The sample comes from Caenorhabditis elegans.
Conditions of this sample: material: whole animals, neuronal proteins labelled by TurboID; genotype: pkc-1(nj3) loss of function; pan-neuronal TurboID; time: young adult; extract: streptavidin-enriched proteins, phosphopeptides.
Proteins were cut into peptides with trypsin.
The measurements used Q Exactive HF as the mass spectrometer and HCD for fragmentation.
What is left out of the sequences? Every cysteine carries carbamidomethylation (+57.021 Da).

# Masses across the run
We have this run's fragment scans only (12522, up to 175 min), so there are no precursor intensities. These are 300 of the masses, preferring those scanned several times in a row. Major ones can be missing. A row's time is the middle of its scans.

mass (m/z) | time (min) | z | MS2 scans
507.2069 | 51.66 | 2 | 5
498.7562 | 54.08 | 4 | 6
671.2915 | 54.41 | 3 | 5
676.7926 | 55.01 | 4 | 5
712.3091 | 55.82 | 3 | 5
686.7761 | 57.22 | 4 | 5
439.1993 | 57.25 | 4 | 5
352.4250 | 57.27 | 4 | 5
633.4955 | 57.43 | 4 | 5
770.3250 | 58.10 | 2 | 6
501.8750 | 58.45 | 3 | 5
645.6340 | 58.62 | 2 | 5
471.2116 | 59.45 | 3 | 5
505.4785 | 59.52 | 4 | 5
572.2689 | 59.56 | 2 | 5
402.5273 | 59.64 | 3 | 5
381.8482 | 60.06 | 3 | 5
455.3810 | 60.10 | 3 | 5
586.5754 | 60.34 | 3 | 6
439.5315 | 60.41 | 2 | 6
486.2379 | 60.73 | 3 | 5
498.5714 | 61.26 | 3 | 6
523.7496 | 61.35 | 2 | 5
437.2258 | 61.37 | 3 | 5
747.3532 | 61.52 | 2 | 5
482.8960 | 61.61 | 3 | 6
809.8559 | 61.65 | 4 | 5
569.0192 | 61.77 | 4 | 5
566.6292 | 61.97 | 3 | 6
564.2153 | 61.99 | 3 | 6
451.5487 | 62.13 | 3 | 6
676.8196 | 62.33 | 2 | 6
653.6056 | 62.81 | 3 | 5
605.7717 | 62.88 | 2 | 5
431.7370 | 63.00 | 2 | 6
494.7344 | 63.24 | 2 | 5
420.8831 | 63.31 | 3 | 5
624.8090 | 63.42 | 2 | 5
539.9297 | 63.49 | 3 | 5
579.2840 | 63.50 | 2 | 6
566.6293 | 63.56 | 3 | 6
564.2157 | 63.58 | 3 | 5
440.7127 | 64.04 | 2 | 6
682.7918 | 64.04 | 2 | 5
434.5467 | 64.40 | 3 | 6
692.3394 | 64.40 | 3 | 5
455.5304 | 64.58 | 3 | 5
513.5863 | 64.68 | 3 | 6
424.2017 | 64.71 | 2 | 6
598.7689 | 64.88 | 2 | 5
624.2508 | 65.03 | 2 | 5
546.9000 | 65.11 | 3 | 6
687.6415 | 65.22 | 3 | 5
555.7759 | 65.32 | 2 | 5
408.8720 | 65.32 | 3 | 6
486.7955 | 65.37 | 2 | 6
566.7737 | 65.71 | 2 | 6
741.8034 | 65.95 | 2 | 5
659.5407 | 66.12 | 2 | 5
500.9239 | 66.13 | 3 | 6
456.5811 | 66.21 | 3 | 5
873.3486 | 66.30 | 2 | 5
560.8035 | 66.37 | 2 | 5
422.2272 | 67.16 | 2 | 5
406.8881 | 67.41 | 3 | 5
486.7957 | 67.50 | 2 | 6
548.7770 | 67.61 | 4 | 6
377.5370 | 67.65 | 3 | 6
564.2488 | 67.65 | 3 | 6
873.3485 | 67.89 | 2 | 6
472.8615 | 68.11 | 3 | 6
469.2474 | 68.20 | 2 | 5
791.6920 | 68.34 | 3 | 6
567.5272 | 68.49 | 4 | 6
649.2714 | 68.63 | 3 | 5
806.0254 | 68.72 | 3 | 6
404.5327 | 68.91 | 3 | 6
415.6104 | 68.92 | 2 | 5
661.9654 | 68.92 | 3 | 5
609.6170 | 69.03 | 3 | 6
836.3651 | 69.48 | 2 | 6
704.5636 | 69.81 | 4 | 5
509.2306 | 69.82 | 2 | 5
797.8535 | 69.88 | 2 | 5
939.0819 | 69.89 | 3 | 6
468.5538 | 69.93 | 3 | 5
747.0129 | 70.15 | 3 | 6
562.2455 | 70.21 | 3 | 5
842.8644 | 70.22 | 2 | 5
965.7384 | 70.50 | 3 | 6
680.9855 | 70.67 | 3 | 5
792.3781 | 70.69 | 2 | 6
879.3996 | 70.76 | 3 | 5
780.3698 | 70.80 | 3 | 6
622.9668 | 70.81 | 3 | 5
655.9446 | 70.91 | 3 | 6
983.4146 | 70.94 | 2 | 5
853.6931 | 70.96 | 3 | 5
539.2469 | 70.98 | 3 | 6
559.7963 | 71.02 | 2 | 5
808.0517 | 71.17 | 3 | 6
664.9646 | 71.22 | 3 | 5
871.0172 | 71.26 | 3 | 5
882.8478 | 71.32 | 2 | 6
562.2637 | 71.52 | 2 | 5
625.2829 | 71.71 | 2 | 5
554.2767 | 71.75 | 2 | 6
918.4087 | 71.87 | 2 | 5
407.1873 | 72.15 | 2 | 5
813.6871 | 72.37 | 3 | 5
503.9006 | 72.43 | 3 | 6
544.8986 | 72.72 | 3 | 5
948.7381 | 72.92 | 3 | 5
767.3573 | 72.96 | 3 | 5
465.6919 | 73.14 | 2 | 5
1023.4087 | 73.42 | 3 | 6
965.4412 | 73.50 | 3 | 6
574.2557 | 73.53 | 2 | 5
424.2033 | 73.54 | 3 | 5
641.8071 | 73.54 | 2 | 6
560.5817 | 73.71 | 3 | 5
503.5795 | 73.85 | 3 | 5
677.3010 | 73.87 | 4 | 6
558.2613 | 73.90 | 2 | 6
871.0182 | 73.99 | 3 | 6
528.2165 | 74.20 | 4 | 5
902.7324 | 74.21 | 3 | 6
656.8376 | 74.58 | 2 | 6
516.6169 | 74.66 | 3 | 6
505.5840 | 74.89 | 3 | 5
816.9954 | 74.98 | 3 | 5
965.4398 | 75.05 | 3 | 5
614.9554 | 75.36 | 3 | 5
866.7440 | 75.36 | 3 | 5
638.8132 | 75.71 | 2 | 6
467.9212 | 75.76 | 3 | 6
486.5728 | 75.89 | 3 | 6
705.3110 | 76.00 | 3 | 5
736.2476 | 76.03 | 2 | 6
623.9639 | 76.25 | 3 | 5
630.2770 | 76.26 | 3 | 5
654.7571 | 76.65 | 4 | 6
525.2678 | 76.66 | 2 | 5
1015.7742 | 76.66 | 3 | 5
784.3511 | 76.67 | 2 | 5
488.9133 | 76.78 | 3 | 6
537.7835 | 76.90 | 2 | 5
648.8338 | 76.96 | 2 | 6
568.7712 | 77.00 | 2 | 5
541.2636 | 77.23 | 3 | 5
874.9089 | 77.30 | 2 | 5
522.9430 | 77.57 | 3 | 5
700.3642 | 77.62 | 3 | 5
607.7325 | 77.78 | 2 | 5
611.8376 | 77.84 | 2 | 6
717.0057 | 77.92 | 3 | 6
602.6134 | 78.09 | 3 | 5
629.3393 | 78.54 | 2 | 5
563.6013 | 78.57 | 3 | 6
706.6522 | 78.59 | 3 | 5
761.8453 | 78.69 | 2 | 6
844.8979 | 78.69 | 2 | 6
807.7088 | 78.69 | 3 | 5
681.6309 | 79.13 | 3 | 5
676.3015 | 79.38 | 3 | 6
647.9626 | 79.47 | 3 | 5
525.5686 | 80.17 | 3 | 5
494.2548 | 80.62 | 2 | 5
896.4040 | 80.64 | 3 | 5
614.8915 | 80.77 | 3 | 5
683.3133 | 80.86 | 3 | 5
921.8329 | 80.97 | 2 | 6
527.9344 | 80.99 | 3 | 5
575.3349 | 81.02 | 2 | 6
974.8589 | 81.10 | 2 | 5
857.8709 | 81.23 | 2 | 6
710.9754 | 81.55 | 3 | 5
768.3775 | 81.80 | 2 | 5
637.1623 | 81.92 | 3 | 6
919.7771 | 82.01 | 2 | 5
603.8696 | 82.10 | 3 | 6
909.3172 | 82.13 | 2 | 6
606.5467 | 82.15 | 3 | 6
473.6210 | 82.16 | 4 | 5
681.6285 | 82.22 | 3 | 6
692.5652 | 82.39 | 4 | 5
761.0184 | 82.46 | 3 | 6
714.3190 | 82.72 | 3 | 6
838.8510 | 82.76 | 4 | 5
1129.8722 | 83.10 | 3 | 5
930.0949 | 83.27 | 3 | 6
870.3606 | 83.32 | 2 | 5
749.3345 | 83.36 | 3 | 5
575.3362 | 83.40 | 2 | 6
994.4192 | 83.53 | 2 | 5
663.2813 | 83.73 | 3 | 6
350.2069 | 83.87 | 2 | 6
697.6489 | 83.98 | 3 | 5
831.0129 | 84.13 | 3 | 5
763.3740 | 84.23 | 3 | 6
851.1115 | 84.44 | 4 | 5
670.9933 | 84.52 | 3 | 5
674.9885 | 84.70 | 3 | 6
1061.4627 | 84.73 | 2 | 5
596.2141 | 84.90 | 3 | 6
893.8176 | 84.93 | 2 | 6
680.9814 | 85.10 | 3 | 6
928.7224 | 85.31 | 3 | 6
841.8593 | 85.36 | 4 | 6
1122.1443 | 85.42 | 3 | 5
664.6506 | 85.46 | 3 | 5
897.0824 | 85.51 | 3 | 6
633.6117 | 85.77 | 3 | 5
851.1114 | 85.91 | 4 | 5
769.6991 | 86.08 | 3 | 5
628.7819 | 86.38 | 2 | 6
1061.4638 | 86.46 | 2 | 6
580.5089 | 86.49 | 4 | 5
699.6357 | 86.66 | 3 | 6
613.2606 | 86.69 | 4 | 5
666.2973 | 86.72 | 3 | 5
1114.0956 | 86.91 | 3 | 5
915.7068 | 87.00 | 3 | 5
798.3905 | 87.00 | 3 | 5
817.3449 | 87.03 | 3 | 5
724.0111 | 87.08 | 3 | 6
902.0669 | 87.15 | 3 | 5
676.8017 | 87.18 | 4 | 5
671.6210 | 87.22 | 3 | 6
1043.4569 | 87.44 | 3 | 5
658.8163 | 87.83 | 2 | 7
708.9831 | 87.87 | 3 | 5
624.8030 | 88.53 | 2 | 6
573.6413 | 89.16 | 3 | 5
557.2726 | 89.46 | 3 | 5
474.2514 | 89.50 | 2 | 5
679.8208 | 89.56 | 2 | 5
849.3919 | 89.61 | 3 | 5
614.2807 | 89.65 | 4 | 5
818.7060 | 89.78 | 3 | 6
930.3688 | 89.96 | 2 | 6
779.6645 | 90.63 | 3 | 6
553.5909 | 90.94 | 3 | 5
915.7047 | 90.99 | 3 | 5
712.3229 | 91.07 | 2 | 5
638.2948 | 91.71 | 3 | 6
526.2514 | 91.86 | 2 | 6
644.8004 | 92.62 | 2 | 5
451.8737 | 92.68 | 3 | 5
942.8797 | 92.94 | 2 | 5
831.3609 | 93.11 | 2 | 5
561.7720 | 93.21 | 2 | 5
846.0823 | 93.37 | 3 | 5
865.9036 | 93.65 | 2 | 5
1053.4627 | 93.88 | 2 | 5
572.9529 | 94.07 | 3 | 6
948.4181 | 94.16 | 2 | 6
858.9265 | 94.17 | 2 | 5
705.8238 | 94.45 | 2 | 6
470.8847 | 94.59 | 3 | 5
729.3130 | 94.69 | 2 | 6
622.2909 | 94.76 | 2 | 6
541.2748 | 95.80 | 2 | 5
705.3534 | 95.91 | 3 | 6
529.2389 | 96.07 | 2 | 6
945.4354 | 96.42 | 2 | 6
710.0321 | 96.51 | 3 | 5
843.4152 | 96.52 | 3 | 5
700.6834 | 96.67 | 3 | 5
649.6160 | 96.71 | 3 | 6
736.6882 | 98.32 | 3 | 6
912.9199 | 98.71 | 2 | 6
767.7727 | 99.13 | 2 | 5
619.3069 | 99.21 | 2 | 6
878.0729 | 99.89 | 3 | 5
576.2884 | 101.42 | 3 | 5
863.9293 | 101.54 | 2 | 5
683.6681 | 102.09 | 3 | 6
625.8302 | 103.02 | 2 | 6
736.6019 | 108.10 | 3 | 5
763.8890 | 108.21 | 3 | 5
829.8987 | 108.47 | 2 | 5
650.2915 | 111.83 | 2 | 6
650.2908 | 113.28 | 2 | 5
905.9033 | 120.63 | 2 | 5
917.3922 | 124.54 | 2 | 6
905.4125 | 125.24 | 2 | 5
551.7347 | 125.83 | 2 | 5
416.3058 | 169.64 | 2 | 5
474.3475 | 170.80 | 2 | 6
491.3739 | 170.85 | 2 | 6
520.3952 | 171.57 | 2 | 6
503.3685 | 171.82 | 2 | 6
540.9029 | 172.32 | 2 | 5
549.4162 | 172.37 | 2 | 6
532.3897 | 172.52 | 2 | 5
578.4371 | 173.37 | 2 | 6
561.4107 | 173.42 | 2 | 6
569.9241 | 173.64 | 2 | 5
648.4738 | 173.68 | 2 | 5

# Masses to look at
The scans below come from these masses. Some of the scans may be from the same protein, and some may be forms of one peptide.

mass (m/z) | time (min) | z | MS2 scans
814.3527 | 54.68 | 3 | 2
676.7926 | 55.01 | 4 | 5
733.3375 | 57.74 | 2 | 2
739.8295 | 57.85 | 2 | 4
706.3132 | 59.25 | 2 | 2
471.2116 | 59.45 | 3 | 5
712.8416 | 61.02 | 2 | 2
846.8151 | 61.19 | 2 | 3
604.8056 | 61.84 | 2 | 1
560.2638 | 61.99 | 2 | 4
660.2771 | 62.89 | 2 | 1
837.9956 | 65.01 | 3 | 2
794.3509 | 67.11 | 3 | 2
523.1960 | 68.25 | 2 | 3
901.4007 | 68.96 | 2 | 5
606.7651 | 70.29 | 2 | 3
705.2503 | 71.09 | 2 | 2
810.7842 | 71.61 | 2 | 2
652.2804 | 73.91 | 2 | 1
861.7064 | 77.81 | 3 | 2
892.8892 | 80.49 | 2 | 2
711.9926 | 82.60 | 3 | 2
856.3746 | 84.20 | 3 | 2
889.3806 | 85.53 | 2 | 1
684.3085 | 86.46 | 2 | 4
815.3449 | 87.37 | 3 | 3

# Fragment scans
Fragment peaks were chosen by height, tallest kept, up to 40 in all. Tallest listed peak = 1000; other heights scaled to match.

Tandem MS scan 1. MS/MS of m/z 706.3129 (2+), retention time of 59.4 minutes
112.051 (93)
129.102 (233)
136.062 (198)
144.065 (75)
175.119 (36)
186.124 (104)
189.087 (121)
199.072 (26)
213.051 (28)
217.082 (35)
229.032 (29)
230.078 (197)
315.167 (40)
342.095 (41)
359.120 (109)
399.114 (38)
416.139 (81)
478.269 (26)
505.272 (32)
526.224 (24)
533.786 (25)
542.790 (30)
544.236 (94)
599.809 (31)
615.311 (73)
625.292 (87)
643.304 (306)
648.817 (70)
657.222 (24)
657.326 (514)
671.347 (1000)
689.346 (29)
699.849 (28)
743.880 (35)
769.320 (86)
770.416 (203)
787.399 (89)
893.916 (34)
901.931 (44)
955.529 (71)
Best hit: DNEGKVPS[Phospho]AATSR (0.90)
Peak labels: {"y1": 175.119, "internal GK": 186.124, "internal TS": 189.087, "b2-17": 213.051, "b2": 230.078, "internal EGK": 315.167, "b3-17": 342.095, "b3": 359.120, "b4-17": 399.114, "b4": 416.139, "y10-98^2": 478.269, "y5": 505.272, "b5-18": 526.224, "y11-98^2": 542.790, "b5": 544.236, "y12-98^2": 599.809, "a6": 615.311, "b6-18": 625.292, "b6": 643.304, "precursor-98^2": 657.326, "y7-98": 671.347, "y7": 769.320, "y8-98": 770.416, "y10-98": 955.529}

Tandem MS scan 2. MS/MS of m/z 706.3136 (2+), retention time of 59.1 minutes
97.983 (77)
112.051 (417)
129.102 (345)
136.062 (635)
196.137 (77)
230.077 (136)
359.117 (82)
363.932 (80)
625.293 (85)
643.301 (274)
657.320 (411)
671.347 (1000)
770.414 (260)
The same precursor as scan 1 and at about the same time. Recurring here: that scan's b2, b3 and b6.
Best hit: DNEGKVPS[Phospho]AATSR (0.55); DNEGKVPSAATS[Phospho]R (0.20); DNEGKVPSAAT[Phospho]SR (0.15)
The fragments leave the site open.
Peak labels (first sequence): {"b2": 230.077, "b3": 359.117, "b6-18": 625.293, "b6": 643.301, "precursor-98^2": 657.320, "y7-98": 671.347, "y8-98": 770.414}

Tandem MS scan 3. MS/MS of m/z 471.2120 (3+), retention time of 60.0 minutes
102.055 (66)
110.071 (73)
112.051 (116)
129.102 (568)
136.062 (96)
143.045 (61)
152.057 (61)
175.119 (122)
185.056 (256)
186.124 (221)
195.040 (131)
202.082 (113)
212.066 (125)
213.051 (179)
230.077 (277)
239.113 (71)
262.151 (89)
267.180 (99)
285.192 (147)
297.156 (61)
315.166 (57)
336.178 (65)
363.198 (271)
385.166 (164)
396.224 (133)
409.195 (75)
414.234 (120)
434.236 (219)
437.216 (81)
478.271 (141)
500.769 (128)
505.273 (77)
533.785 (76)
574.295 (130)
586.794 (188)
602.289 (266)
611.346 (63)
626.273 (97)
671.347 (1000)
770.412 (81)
The same neutral mass as scan 1, in a different charge state. Recurring here: that scan's b2, y1 and y5.
Best hit: DNEGKVPS[Phospho]AATSR (0.99)
Peak labels: {"imm. E": 102.055, "y1": 175.119, "internal GK": 186.124, "a2": 202.082, "b2-18": 212.066, "b2-17": 213.051, "b2": 230.077, "y2": 262.151, "internal GKV": 285.192, "internal EGK-18": 297.156, "internal EGK": 315.166, "y7-98^2": 336.178, "y3": 363.198, "y7^2": 385.166, "internal EGKV": 414.234, "y4": 434.236, "y10-98^2": 478.271, "y5": 505.273, "y6-98": 574.295, "b6-17": 626.273, "y7-98": 671.347, "y8-98": 770.412}

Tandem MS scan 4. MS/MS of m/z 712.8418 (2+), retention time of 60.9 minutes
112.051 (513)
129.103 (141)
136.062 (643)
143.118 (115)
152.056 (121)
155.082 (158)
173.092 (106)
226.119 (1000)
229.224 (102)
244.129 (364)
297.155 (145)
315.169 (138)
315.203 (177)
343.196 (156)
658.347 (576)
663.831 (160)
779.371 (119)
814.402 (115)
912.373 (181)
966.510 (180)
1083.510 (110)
Best hit: ATAVAVSS[Phospho]PATNQK (0.45); ATAVAVS[Phospho]SPATNQK (0.45)
The fragments leave the site open.
Peak labels (first sequence): {"y1-18": 129.103, "b2-18": 155.082, "b2": 173.092, "b3-18": 226.119, "b3": 244.129, "a4": 315.203, "b4": 343.196, "y6": 658.347, "y8-98": 814.402, "y8": 912.373}

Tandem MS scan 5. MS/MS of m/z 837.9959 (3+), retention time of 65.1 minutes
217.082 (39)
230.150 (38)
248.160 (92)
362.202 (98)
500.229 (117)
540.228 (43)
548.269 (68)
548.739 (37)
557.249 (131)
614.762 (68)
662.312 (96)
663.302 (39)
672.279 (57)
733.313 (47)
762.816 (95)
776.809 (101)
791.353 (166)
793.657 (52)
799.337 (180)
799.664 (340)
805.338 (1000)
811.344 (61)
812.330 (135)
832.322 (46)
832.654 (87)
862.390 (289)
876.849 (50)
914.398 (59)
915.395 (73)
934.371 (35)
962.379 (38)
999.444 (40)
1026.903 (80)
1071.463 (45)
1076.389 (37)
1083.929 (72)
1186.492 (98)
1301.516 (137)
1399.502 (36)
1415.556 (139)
Best hit: SES[Phospho]EERELEDDNHAENGENTK (0.90); S[Phospho]ESEERELEDDNHAENGENTK (0.10)
The fragments leave the site open.
Peak labels (first sequence): {"b2": 217.082, "y2-18": 230.150, "y2": 248.160, "y3": 362.202, "y9^2": 500.229, "y5": 548.269, "y10-17^2": 548.739, "y10^2": 557.249, "y11^2": 614.762, "y6": 662.312, "y12^2": 672.279, "b13-98^2": 776.809, "y7": 791.353, "precursor-98^3": 805.338, "b14-98^2": 812.330, "precursor-17^3": 832.322, "precursor-17^3+i": 832.654, "y8": 862.390, "b15-98^2": 876.849, "b17-98^2": 962.379, "y9": 999.444, "b18-98^2": 1026.903, "b9-98": 1071.463, "b19-98^2": 1083.929, "b10-98": 1186.492, "b11-98": 1301.516, "b11": 1399.502, "b12-98": 1415.556}

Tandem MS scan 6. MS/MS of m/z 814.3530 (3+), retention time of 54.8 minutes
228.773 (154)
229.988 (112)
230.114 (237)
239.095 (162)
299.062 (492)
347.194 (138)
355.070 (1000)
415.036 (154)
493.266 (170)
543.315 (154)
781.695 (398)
Best hit: TQEQNKDS[Phospho]DSQNGKQEPVAEK picked at isotope +1 (0.25); TQEQNKDSDS[Phospho]QNGKQEPVAEK picked at isotope +1 (0.20); TQEQNKDS[Phospho]DSQN[Deamidated]GKQEPVAEK (0.10)
Peak labels (first sequence): {"b2": 230.114, "y3": 347.194, "y9^2": 493.266, "y5": 543.315}

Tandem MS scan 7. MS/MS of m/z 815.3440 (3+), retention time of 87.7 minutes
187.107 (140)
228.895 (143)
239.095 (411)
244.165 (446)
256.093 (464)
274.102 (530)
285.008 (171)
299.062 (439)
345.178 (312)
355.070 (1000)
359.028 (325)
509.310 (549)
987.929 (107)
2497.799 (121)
Best hit: ASDVYGDEEDS[Phospho]PKDFAEPPAPK (0.40); ASDVY[Phospho]GDEEDSPKDFAEPPAPK (0.20)
The fragments leave the site open.
Peak labels (first sequence): {"y2": 244.165, "b3-18": 256.093, "b3": 274.102, "y5": 509.310}

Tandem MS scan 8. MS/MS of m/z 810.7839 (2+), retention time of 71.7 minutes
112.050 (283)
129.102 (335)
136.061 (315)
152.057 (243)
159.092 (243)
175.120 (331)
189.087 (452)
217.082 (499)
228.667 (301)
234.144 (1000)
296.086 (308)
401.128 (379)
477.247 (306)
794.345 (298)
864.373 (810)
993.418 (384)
Best hit: SES[Phospho]DEEEEEGWSK (0.98)
Peak labels: {"y1-18": 129.102, "imm. W": 159.092, "a2": 189.087, "b2": 217.082, "y2": 234.144, "b4-98": 401.128, "y4": 477.247, "y7": 864.373, "y8": 993.418}

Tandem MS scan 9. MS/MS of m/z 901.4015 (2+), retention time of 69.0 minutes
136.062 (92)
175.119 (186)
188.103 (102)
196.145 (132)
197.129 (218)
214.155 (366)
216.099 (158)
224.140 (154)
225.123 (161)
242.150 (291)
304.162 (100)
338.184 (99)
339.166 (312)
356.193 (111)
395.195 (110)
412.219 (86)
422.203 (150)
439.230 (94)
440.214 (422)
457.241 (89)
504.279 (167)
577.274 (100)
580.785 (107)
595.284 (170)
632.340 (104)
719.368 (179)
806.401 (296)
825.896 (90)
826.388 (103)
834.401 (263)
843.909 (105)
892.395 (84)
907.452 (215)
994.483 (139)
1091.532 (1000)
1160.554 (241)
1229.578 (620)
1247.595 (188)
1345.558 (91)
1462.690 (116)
Best hit: QLNTSS[Phospho]PSTSSQSLER (0.99)
Peak labels: {"y1": 175.119, "internal NT-28": 188.103, "a2": 214.155, "internal NT": 216.099, "b2-18": 224.140, "b2-17": 225.123, "b2": 242.150, "y2": 304.162, "b3-18": 338.184, "b3-17": 339.166, "b3": 356.193, "b4-18": 439.230, "b4-17": 440.214, "b4": 457.241, "y4": 504.279, "y11-98^2": 580.785, "y5": 632.340, "y6": 719.368, "y7": 806.401, "precursor-18^2": 892.395, "y8": 907.452, "y9": 994.483, "y10": 1091.532, "y11-98": 1160.554, "y12-98": 1247.595, "y12": 1345.558, "y14-98": 1462.690}

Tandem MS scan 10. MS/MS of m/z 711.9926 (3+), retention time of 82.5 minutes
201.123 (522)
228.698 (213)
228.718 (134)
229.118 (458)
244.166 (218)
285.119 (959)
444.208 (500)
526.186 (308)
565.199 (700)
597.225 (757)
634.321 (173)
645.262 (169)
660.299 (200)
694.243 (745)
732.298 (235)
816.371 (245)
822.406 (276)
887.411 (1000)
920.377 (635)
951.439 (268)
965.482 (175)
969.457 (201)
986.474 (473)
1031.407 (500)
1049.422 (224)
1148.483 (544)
Best hit: VEKTDENAVVESTSSFS[Phospho]PK (0.85); VEKTDENAVVESTSS[Phospho]FSPK (0.10)
The fragments leave the site open.
Peak labels (first sequence): {"a2": 201.123, "b2": 229.118, "y2": 244.166, "b8^2": 444.208, "y6-98": 634.321, "y5": 645.262, "y6": 732.298, "b7": 816.371, "y8-98": 822.406, "b8": 887.411, "y8": 920.377, "y9-98": 951.439, "b9-17": 969.457, "b9": 986.474, "y9-18": 1031.407, "y9": 1049.422, "y10": 1148.483}

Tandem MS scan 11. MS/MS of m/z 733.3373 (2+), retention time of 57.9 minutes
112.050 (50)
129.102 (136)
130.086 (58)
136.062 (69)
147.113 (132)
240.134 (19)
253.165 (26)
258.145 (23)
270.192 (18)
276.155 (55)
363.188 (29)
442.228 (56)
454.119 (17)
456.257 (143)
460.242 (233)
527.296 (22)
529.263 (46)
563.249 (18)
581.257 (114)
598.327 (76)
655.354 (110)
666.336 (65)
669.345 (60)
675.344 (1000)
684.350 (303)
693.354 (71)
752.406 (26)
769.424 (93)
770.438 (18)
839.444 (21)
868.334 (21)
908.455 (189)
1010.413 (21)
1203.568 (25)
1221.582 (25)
Best hit: IRADAAGPSS[Phospho]PSEK (0.99)
Peak labels: {"y1-18": 129.102, "y1-17": 130.086, "y1": 147.113, "b2-17": 253.165, "y2-18": 258.145, "b2": 270.192, "y2": 276.155, "y3": 363.188, "y4-18": 442.228, "b4": 456.257, "y4": 460.242, "b5": 527.296, "y5-98": 529.263, "b6": 598.327, "b7": 655.354, "precursor-98^2": 684.350, "b8": 752.406, "b9": 839.444, "y8": 868.334, "b10-98": 908.455, "y10": 1010.413, "b13-98": 1221.582}

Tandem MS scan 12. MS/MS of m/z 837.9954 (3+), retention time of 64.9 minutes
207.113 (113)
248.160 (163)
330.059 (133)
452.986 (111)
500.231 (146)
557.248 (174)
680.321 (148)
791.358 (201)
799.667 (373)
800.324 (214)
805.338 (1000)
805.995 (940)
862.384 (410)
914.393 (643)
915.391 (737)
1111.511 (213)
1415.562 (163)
The same precursor as scan 5 and at about the same time. A modification may sit on another residue here, which would move the fragments between the two sites. Shared peaks include that scan's y2, y7, y8, y9^2 and y10^2.
Best hit: S[Phospho]ESEERELEDDNHAENGENTK (0.65); SES[Phospho]EERELEDDNHAENGENTK (0.20)
The fragments leave the site open.
Peak labels (first sequence): {"y2": 248.160, "y9^2": 500.231, "y10^2": 557.248, "y7": 791.358, "precursor-98^3": 805.338, "y8": 862.384, "b12-98": 1415.562}

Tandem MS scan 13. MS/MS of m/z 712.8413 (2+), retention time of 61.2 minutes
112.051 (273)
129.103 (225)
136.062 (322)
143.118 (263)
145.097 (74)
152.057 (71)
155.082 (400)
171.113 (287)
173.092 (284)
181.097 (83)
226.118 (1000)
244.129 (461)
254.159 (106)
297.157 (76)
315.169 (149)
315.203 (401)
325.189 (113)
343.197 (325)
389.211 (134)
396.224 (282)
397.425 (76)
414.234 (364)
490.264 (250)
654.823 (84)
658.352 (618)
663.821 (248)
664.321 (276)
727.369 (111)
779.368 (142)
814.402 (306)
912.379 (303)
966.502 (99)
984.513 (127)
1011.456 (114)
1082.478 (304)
Best hit: ATAVAVSS[Phospho]PATNQK (0.90); ATAVAVS[Phospho]SPATNQK (0.10)
The fragments leave the site open.
Peak labels (first sequence): {"y1-18": 129.103, "internal AV-28": 143.118, "a2": 145.097, "b2-18": 155.082, "internal AV": 171.113, "b2": 173.092, "b3-18": 226.118, "b3": 244.129, "a4": 315.203, "b4-18": 325.189, "b4": 343.197, "y3": 389.211, "b5-18": 396.224, "b5": 414.234, "y4": 490.264, "y6": 658.352, "y7-98": 727.369, "y8-98": 814.402, "y8": 912.379, "y10-98": 984.513, "y9": 1011.456, "y10": 1082.478}

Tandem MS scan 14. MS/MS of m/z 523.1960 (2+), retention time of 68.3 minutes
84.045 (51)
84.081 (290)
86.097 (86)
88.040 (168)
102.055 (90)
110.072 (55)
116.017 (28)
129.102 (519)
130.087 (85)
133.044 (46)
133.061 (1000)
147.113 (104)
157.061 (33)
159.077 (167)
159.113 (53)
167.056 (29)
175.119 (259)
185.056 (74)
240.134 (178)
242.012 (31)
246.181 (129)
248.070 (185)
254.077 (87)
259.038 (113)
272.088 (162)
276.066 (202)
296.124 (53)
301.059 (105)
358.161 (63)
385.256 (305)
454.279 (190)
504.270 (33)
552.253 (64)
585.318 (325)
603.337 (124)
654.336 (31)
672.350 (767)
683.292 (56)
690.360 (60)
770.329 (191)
Best hit: DCSMS[Phospho]PIR (0.99)
Peak labels: {"imm. L/I": 86.097, "a1": 88.040, "imm. C(cam)": 133.044, "y1": 175.119, "a2": 248.070, "b2": 276.066, "y3": 385.256, "y4-98": 454.279, "y4": 552.253, "y5-98": 585.318, "y6-98": 672.350, "y5": 683.292, "y6": 770.329}

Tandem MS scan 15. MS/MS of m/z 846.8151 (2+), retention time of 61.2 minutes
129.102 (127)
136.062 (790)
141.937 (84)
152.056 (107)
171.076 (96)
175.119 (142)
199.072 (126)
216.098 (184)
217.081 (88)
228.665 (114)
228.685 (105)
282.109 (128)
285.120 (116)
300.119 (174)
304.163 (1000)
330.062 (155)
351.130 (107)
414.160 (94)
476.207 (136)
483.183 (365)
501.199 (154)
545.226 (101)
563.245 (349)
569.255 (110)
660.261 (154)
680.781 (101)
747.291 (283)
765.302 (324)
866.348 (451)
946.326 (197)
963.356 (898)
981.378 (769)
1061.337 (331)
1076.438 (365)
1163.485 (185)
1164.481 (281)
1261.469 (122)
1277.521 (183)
Best hit: ESTNSLDT[Phospho]SDSGDER (0.35); ESTNS[Phospho]LDTSDSGDER (0.25); ESTNSLDTS[Phospho]DSGDER (0.20); ESTNSLDTSDS[Phospho]GDER (0.20)
The fragments leave the site open.
Peak labels (first sequence): {"y1": 175.119, "b2-18": 199.072, "internal TN": 216.098, "b2": 217.081, "b3-18": 300.119, "y2": 304.163, "b4-18": 414.160, "y4": 476.207, "b5-18": 501.199, "y5-18": 545.226, "y5": 563.245, "y6-18": 660.261, "y7-18": 747.291, "y7": 765.302, "y8": 946.326, "y9-98": 963.356, "y9": 1061.337, "y10-98": 1076.438, "y11-98": 1163.485, "y11": 1261.469, "y12-98": 1277.521}

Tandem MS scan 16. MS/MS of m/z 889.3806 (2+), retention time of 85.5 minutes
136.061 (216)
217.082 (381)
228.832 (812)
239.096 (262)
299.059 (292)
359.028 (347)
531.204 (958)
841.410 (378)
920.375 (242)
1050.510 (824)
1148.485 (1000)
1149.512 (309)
Best hit: TDENAVVESTSSFS[Phospho]PK (0.35); TDENAVVESTSS[Phospho]FSPK (0.15); TDENAVVES[Phospho]TSSFSPK (0.15); TDENAVVESTS[Phospho]SFSPK (0.10)
The fragments leave the site open.
Peak labels (first sequence): {"b2": 217.082, "b5": 531.204, "y8": 920.375, "y10-98": 1050.510, "y10": 1148.485}

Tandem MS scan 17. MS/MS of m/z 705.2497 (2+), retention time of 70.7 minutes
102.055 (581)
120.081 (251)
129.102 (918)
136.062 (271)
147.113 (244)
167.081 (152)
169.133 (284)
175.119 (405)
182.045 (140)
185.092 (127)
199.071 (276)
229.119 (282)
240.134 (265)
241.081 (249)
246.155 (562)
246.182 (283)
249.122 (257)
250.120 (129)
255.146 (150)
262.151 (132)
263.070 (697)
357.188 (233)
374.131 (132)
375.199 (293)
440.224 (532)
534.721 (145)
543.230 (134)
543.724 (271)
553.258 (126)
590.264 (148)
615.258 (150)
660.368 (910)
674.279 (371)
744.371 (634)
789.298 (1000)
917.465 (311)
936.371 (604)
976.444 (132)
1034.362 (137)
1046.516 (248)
Best hit: IDM[Oxidation]FDS[Phospho]DDEAR (0.99)
Peak labels: {"imm. E": 102.055, "imm. F": 120.081, "y1": 175.119, "b2": 229.119, "y2": 246.155, "y3-18": 357.188, "y3": 375.199, "y6-98": 674.279, "y7-98": 789.298, "y8-98": 936.371, "y8": 1034.362}

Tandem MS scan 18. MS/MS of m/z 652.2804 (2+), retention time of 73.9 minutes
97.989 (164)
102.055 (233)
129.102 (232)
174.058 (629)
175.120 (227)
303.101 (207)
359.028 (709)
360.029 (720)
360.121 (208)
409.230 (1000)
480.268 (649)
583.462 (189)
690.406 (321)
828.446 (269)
Best hit: [Acetyl]-MEGSS[Phospho]PIAPHR (0.75); [Acetyl]-MEGS[Phospho]SPIAPHR (0.25)
The fragments leave the site open.
Peak labels (first sequence): {"imm. E": 102.055, "b1": 174.058, "y1": 175.120, "b2": 303.101, "b3": 360.121, "y3": 409.230, "y4": 480.268, "y6": 690.406}

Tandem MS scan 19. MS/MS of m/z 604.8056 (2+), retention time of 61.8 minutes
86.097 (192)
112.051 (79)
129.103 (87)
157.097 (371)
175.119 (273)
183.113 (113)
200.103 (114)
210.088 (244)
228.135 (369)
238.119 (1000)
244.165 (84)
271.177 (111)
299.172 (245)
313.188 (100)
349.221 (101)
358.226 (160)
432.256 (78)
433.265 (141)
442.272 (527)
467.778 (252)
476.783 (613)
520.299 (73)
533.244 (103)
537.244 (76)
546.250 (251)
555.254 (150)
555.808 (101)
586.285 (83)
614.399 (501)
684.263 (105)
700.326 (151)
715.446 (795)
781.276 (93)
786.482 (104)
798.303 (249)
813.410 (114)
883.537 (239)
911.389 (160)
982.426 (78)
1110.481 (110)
Best hit: ASS[Phospho]PATPTLKR (0.95)
Peak labels: {"imm. L/I": 86.097, "y1": 175.119, "y6-18^2": 349.221, "y6^2": 358.226, "y8-18^2": 433.265, "y8^2": 442.272, "y9-98^2": 476.783, "y10-98^2": 520.299, "y5": 614.399, "y6": 715.446, "y7": 786.482, "y8": 883.537}

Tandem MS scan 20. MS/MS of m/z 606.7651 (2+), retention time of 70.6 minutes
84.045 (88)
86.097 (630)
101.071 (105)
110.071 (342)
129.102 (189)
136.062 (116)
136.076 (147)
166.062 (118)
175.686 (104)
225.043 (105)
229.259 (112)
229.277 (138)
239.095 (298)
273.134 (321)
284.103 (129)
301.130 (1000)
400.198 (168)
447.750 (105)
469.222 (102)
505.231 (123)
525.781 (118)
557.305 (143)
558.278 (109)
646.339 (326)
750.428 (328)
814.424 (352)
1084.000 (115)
Best hit: YHVS[Phospho]PLM[Oxidation]NR (0.90)
Peak labels: {"imm. L/I": 86.097, "imm. H": 110.071, "imm. Y": 136.076, "a2": 273.134, "b4^2": 284.103, "b2": 301.130, "b3": 400.198, "b4-98": 469.222, "y5": 646.339, "y7-98": 814.424}

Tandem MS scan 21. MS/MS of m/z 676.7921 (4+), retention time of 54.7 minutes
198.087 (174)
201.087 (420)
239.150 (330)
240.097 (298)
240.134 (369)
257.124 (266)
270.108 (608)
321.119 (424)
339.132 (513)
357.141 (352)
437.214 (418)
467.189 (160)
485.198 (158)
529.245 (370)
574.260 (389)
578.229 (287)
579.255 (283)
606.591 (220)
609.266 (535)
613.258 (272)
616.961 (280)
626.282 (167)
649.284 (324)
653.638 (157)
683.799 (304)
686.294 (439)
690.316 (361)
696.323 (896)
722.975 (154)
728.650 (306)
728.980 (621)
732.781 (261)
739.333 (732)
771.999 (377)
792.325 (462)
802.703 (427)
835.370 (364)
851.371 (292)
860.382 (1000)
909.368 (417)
Best hit: not identified

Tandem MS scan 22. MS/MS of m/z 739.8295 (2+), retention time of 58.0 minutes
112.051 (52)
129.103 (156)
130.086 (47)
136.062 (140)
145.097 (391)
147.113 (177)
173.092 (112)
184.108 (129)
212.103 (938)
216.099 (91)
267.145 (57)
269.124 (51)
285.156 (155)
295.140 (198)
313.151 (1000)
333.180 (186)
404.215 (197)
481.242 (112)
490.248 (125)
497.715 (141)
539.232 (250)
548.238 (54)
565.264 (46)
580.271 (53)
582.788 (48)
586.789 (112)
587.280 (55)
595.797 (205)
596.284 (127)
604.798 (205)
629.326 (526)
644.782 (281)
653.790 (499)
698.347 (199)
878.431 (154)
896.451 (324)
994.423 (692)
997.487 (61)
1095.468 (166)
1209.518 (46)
Best hit: TAPNTPTS[Phospho]PQAGEK (0.98)
Peak labels: {"y1-18": 129.103, "y1-17": 130.086, "a2": 145.097, "y1": 147.113, "b2": 173.092, "internal PN-28": 184.108, "internal PN": 212.103, "internal NT": 216.099, "internal PNT-18": 295.140, "internal PNT": 313.151, "y3": 333.180, "y4": 404.215, "y9^2": 497.715, "y10-18^2": 539.232, "y10^2": 548.238, "b6-17": 565.264, "y12-98^2": 604.798, "y6": 629.326, "y12-18^2": 644.782, "y12^2": 653.790, "y7-98": 698.347, "y9-98": 896.451, "y9": 994.423, "y10-98": 997.487, "y10": 1095.468, "y11": 1209.518}

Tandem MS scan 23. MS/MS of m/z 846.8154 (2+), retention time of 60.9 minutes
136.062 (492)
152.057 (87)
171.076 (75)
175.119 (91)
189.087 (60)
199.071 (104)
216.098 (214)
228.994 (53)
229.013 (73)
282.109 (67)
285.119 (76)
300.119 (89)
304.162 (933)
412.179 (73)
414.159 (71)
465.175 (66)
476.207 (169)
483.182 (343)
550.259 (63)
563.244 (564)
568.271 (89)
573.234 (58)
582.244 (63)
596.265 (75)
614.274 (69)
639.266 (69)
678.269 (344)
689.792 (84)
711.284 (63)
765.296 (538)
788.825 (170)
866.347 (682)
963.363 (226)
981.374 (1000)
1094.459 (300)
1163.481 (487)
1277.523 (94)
Best hit: ESTNS[Phospho]LDTSDSGDER (0.99)
Peak labels: {"y1": 175.119, "a2": 189.087, "b2-18": 199.071, "internal TN": 216.098, "b3-18": 300.119, "y2": 304.162, "b4-18": 414.159, "y4": 476.207, "y5": 563.244, "y11-98^2": 582.244, "b6-98": 614.274, "y12-98^2": 639.266, "y6": 678.269, "y13-98^2": 689.792, "y7": 765.296, "y8": 866.347, "y9-18": 963.363, "y9": 981.374, "y10": 1094.459, "y11-98": 1163.481, "y12-98": 1277.523}

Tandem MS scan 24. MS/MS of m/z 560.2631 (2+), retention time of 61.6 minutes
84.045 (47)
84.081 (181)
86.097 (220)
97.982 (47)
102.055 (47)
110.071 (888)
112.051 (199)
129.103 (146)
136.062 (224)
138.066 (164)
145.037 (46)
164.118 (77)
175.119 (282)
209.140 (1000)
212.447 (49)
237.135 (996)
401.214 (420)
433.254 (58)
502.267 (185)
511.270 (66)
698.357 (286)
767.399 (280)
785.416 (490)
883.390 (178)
Best hit: HVTIS[Phospho]TPER (0.45); HVT[Phospho]ISTPER (0.30); HVTIST[Phospho]PER (0.25)
The fragments leave the site open.
Peak labels (first sequence): {"imm. E-18": 84.045, "imm. L/I": 86.097, "imm. E": 102.055, "imm. H": 110.071, "y1": 175.119, "a2": 209.140, "b2": 237.135, "y3": 401.214, "b4-18": 433.254, "y4": 502.267, "precursor-98^2": 511.270, "y7-98": 785.416, "y7": 883.390}

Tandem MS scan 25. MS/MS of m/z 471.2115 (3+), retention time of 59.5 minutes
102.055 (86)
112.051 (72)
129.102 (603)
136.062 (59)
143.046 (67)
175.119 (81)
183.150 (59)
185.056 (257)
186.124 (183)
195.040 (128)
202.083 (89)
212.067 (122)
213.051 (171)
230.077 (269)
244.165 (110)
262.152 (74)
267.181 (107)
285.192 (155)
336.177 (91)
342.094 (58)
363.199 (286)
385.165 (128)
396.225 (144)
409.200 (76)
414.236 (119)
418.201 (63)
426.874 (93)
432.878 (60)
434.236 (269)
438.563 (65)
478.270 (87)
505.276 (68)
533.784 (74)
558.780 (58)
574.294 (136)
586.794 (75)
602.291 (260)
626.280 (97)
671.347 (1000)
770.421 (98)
Same neutral mass as scan 1, at another charge and at about the same time. The peaks in common include scan 1's b2, y1 and y5.
Best hit: DNEGKVPS[Phospho]AATSR (0.99)
Peak labels: {"imm. E": 102.055, "y1": 175.119, "internal GK": 186.124, "a2": 202.083, "b2-18": 212.067, "b2-17": 213.051, "b2": 230.077, "y2": 262.152, "internal GKV": 285.192, "y7-98^2": 336.177, "b3-17": 342.094, "y3": 363.199, "y7^2": 385.165, "internal EGKV": 414.236, "y4": 434.236, "y10-98^2": 478.270, "y5": 505.276, "y6-98": 574.294, "b6-17": 626.280, "y7-98": 671.347, "y8-98": 770.421}

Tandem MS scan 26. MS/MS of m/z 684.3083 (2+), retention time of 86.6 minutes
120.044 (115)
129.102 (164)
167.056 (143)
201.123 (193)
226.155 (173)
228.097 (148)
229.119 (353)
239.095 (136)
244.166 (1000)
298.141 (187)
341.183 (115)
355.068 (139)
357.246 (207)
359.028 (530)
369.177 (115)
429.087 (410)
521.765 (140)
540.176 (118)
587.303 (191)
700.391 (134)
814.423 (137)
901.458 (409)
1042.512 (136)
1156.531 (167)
Best hit: LDS[Phospho]ASNIDDLPK (0.98)
Peak labels: {"y1-18": 129.102, "a2": 201.123, "y2-18": 226.155, "b2": 229.119, "y2": 244.166, "b3-98": 298.141, "y3": 357.246, "b4-98": 369.177, "y5": 587.303, "y6": 700.391, "y7": 814.423, "y8": 901.458, "y11-98": 1156.531}

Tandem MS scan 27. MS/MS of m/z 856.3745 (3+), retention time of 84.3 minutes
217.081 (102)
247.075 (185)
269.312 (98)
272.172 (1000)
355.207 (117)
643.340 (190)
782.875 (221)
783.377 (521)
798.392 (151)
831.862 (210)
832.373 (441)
Best hit: MDTSEVELPNDNVNEQGNKT[Phospho]PR (0.60)
Peak labels: {"internal DT": 217.081, "b2": 247.075, "y2": 272.172, "y3-98": 355.207, "y14-98^2": 782.875, "y14^2": 831.862}

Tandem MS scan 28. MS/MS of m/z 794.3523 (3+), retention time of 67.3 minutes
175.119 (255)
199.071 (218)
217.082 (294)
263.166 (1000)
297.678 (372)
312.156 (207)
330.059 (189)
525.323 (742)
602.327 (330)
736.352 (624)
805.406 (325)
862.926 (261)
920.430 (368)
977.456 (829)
Best hit: ESINDDESNSENNKLS[Phospho]PPRR (0.65); ESINDDES[Phospho]NSENNKLSPPRR (0.15); ESINDDESNS[Phospho]ENNKLSPPRR (0.10)
The fragments leave the site open.
Peak labels (first sequence): {"y1": 175.119, "b2-18": 199.071, "b2": 217.082, "y4^2": 263.166, "y5-98^2": 297.678, "b3-18": 312.156, "y4": 525.323, "y6": 805.406, "y15-98^2": 862.926, "y16-98^2": 920.430, "y17-98^2": 977.456}

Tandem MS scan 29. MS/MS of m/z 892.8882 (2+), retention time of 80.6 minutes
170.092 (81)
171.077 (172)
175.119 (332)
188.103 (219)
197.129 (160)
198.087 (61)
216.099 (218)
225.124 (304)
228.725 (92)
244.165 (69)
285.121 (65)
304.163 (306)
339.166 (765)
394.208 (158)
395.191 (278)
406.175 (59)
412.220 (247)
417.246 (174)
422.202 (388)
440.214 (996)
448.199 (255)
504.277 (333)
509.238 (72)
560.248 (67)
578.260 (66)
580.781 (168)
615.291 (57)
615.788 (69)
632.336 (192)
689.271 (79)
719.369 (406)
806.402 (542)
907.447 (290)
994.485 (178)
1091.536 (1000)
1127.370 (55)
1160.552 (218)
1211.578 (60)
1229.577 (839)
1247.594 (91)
Against scan 9, this peptide measures about 17.03 Da lighter. Shared peaks include that scan's y2, y4, y5, y6, y7, y8, y9 and y10. Moved by the same mass: scan 9's b2 to 225.124, b3 to 339.166, b4 to 440.214.
Best hit: [Gln->pyro-Glu]-QLNTSS[Phospho]PSTSSQSLER (0.99)
Peak labels: {"y1": 175.119, "internal NT-28": 188.103, "a2": 197.129, "internal NT-18": 198.087, "internal NT": 216.099, "b2": 225.124, "y2": 304.163, "b3": 339.166, "a4": 412.220, "y3": 417.246, "b4-18": 422.202, "b4": 440.214, "y4": 504.277, "b5-18": 509.238, "y11-98^2": 580.781, "y5": 632.336, "y6": 719.369, "y7": 806.402, "y8": 907.447, "y9": 994.485, "y10": 1091.536, "y11-98": 1160.552, "y12-98": 1247.594}

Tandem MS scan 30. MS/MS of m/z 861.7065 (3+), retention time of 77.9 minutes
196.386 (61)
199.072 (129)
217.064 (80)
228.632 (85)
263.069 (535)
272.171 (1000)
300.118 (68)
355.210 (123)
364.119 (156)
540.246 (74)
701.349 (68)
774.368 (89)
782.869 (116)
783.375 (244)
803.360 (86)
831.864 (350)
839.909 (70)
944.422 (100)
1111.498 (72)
Best hit: M[Oxidation]DTSEVELPNDNVNEQGNKT[Phospho]PR (0.60)
Peak labels: {"b2-64": 199.072, "b2": 263.069, "y2": 272.171, "b3-64": 300.118, "y3-98": 355.210, "b3": 364.119, "y14-98^2": 782.869, "y14^2": 831.864, "y16-17^2": 944.422}

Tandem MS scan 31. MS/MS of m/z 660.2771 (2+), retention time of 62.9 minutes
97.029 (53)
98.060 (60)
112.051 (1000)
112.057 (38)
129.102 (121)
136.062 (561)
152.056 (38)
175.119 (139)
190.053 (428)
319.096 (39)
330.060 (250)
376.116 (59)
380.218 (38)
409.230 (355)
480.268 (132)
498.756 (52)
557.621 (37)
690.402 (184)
Best hit: [Acetyl]-M[Oxidation]EGSS[Phospho]PIAPHR (0.95)
Peak labels: {"y1": 175.119, "b1": 190.053, "b2": 319.096, "b3": 376.116, "y7-98^2": 380.218, "y3": 409.230, "y4": 480.268, "y6": 690.402}

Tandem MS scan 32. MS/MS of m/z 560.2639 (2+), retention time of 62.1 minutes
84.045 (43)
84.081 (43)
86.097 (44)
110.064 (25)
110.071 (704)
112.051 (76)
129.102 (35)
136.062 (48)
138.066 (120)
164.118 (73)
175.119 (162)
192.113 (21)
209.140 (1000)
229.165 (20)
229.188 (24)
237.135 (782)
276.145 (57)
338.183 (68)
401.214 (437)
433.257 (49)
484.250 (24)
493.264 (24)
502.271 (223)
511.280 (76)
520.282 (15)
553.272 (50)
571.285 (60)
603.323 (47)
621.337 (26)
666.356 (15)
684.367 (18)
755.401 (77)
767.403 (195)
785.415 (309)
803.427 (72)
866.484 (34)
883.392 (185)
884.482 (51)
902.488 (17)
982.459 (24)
Best hit: HVTIS[Phospho]TPER (0.55); HVTIST[Phospho]PER (0.45)
The fragments leave the site open.
Peak labels (first sequence): {"imm. E-18": 84.045, "imm. L/I": 86.097, "imm. H": 110.071, "y1": 175.119, "a2": 209.140, "b2": 237.135, "b3": 338.183, "y3": 401.214, "b4-18": 433.257, "y4-18": 484.250, "precursor-98^2": 511.280, "y5-98": 571.285, "b6-98": 621.337, "y6-98": 684.367, "y7-98": 785.415, "y7": 883.392, "y8-98": 884.482, "y8": 982.459}

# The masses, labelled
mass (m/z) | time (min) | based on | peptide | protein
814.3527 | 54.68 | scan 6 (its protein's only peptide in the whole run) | TQEQNKDS[Phospho]DSQNGKQEPVAEK picked at isotope +1 (only a guess) | pqn-39, if the peptide is right (rests on one peptide)
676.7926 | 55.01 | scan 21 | not assigned | -
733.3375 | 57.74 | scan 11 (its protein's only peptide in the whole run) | IRADAAGPSS[Phospho]PSEK | C06E1.9 (rests on one peptide)
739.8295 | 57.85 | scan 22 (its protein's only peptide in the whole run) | TAPNTPTS[Phospho]PQAGEK | spk-1 (or a close relative) (rests on one peptide)
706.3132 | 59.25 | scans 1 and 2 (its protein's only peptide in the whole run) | DNEGKVPS[Phospho]AATSR | gsy-1 (rests on one peptide)
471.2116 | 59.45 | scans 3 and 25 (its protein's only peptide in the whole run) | DNEGKVPS[Phospho]AATSR | gsy-1 (rests on one peptide)
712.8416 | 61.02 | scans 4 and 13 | ATAVAVSS[Phospho]PATNQK (site uncertain) | gyf-1
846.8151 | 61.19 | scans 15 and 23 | ESTNS[Phospho]LDTSDSGDER | tom-1
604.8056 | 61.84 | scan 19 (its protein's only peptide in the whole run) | ASS[Phospho]PATPTLKR | Serine/arginine repetitive matrix protein 2-like (G5EEX7) (rests on one peptide)
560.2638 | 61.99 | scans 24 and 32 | HVTIS[Phospho]TPER (site uncertain) | SCP domain-containing protein (B6EU60)
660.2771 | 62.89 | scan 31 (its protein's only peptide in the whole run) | [Acetyl]-M[Oxidation]EGSS[Phospho]PIAPHR | C31H2.3 (rests on one peptide)
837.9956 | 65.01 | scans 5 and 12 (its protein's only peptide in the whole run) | SES[Phospho]EERELEDDNHAENGENTK (site uncertain) | baz-2 (rests on one peptide)
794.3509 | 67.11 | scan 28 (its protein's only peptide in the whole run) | ESINDDESNSENNKLS[Phospho]PPRR (site uncertain) | nsy-7 (rests on one peptide)
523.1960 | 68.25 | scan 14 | DCSMS[Phospho]PIR | SCP domain-containing protein (B6EU60)
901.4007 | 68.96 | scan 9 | QLNTSS[Phospho]PSTSSQSLER | tom-1
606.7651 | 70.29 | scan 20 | YHVS[Phospho]PLM[Oxidation]NR | syd-1
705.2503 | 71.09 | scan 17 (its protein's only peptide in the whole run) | IDM[Oxidation]FDS[Phospho]DDEAR | math-33 (rests on one peptide)
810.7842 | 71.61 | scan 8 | SES[Phospho]DEEEEEGWSK | gyf-1
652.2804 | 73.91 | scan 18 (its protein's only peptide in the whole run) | [Acetyl]-MEGSS[Phospho]PIAPHR (site uncertain) | C31H2.3 (rests on one peptide)
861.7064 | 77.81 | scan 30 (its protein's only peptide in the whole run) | M[Oxidation]DTSEVELPNDNVNEQGNKT[Phospho]PR (uncertain) | ran-3, if the peptide is right (rests on one peptide)
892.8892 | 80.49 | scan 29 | [Gln->pyro-Glu]-QLNTSS[Phospho]PSTSSQSLER | tom-1
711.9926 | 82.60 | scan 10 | VEKTDENAVVESTSSFS[Phospho]PK (site uncertain) | pqn-21
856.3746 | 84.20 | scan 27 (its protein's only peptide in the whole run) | MDTSEVELPNDNVNEQGNKT[Phospho]PR (uncertain) | ran-3, if the peptide is right (rests on one peptide)
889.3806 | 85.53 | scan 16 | TDENAVVESTSSFS[Phospho]PK (site uncertain) | pqn-21
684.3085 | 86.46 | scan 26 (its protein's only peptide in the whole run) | LDS[Phospho]ASNIDDLPK | sde-2 (rests on one peptide)
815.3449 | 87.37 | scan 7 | ASDVYGDEEDS[Phospho]PKDFAEPPAPK (only a guess) | eelo-1, if the peptide is right

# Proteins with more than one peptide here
- Scans 4, 8 and 13: 2 peptides of GYF domain-containing protein gyf-1 (gyf-1, Q09237). These scans cover residues 293-305 and 936-949 of its 1106 residues.
- Scans 9, 15, 23 and 29: 2 peptides of Lethal giant larvae homologue 2 domain-containing protein (tom-1, A0A0K3ATN9). These scans cover residues 557-571 and 845-860 of its 1255 residues.
- Scans 10 and 16: 2 peptides of C2H2-type domain-containing protein (pqn-21, H2KZ82). These scans cover residues 110-128 of its 806 residues.
- Scans 14, 24 and 32: 2 peptides of SCP domain-containing protein (CELE_F57B7.2, B6EU60). These scans cover residues 301-308 and 317-325 of its 330 residues.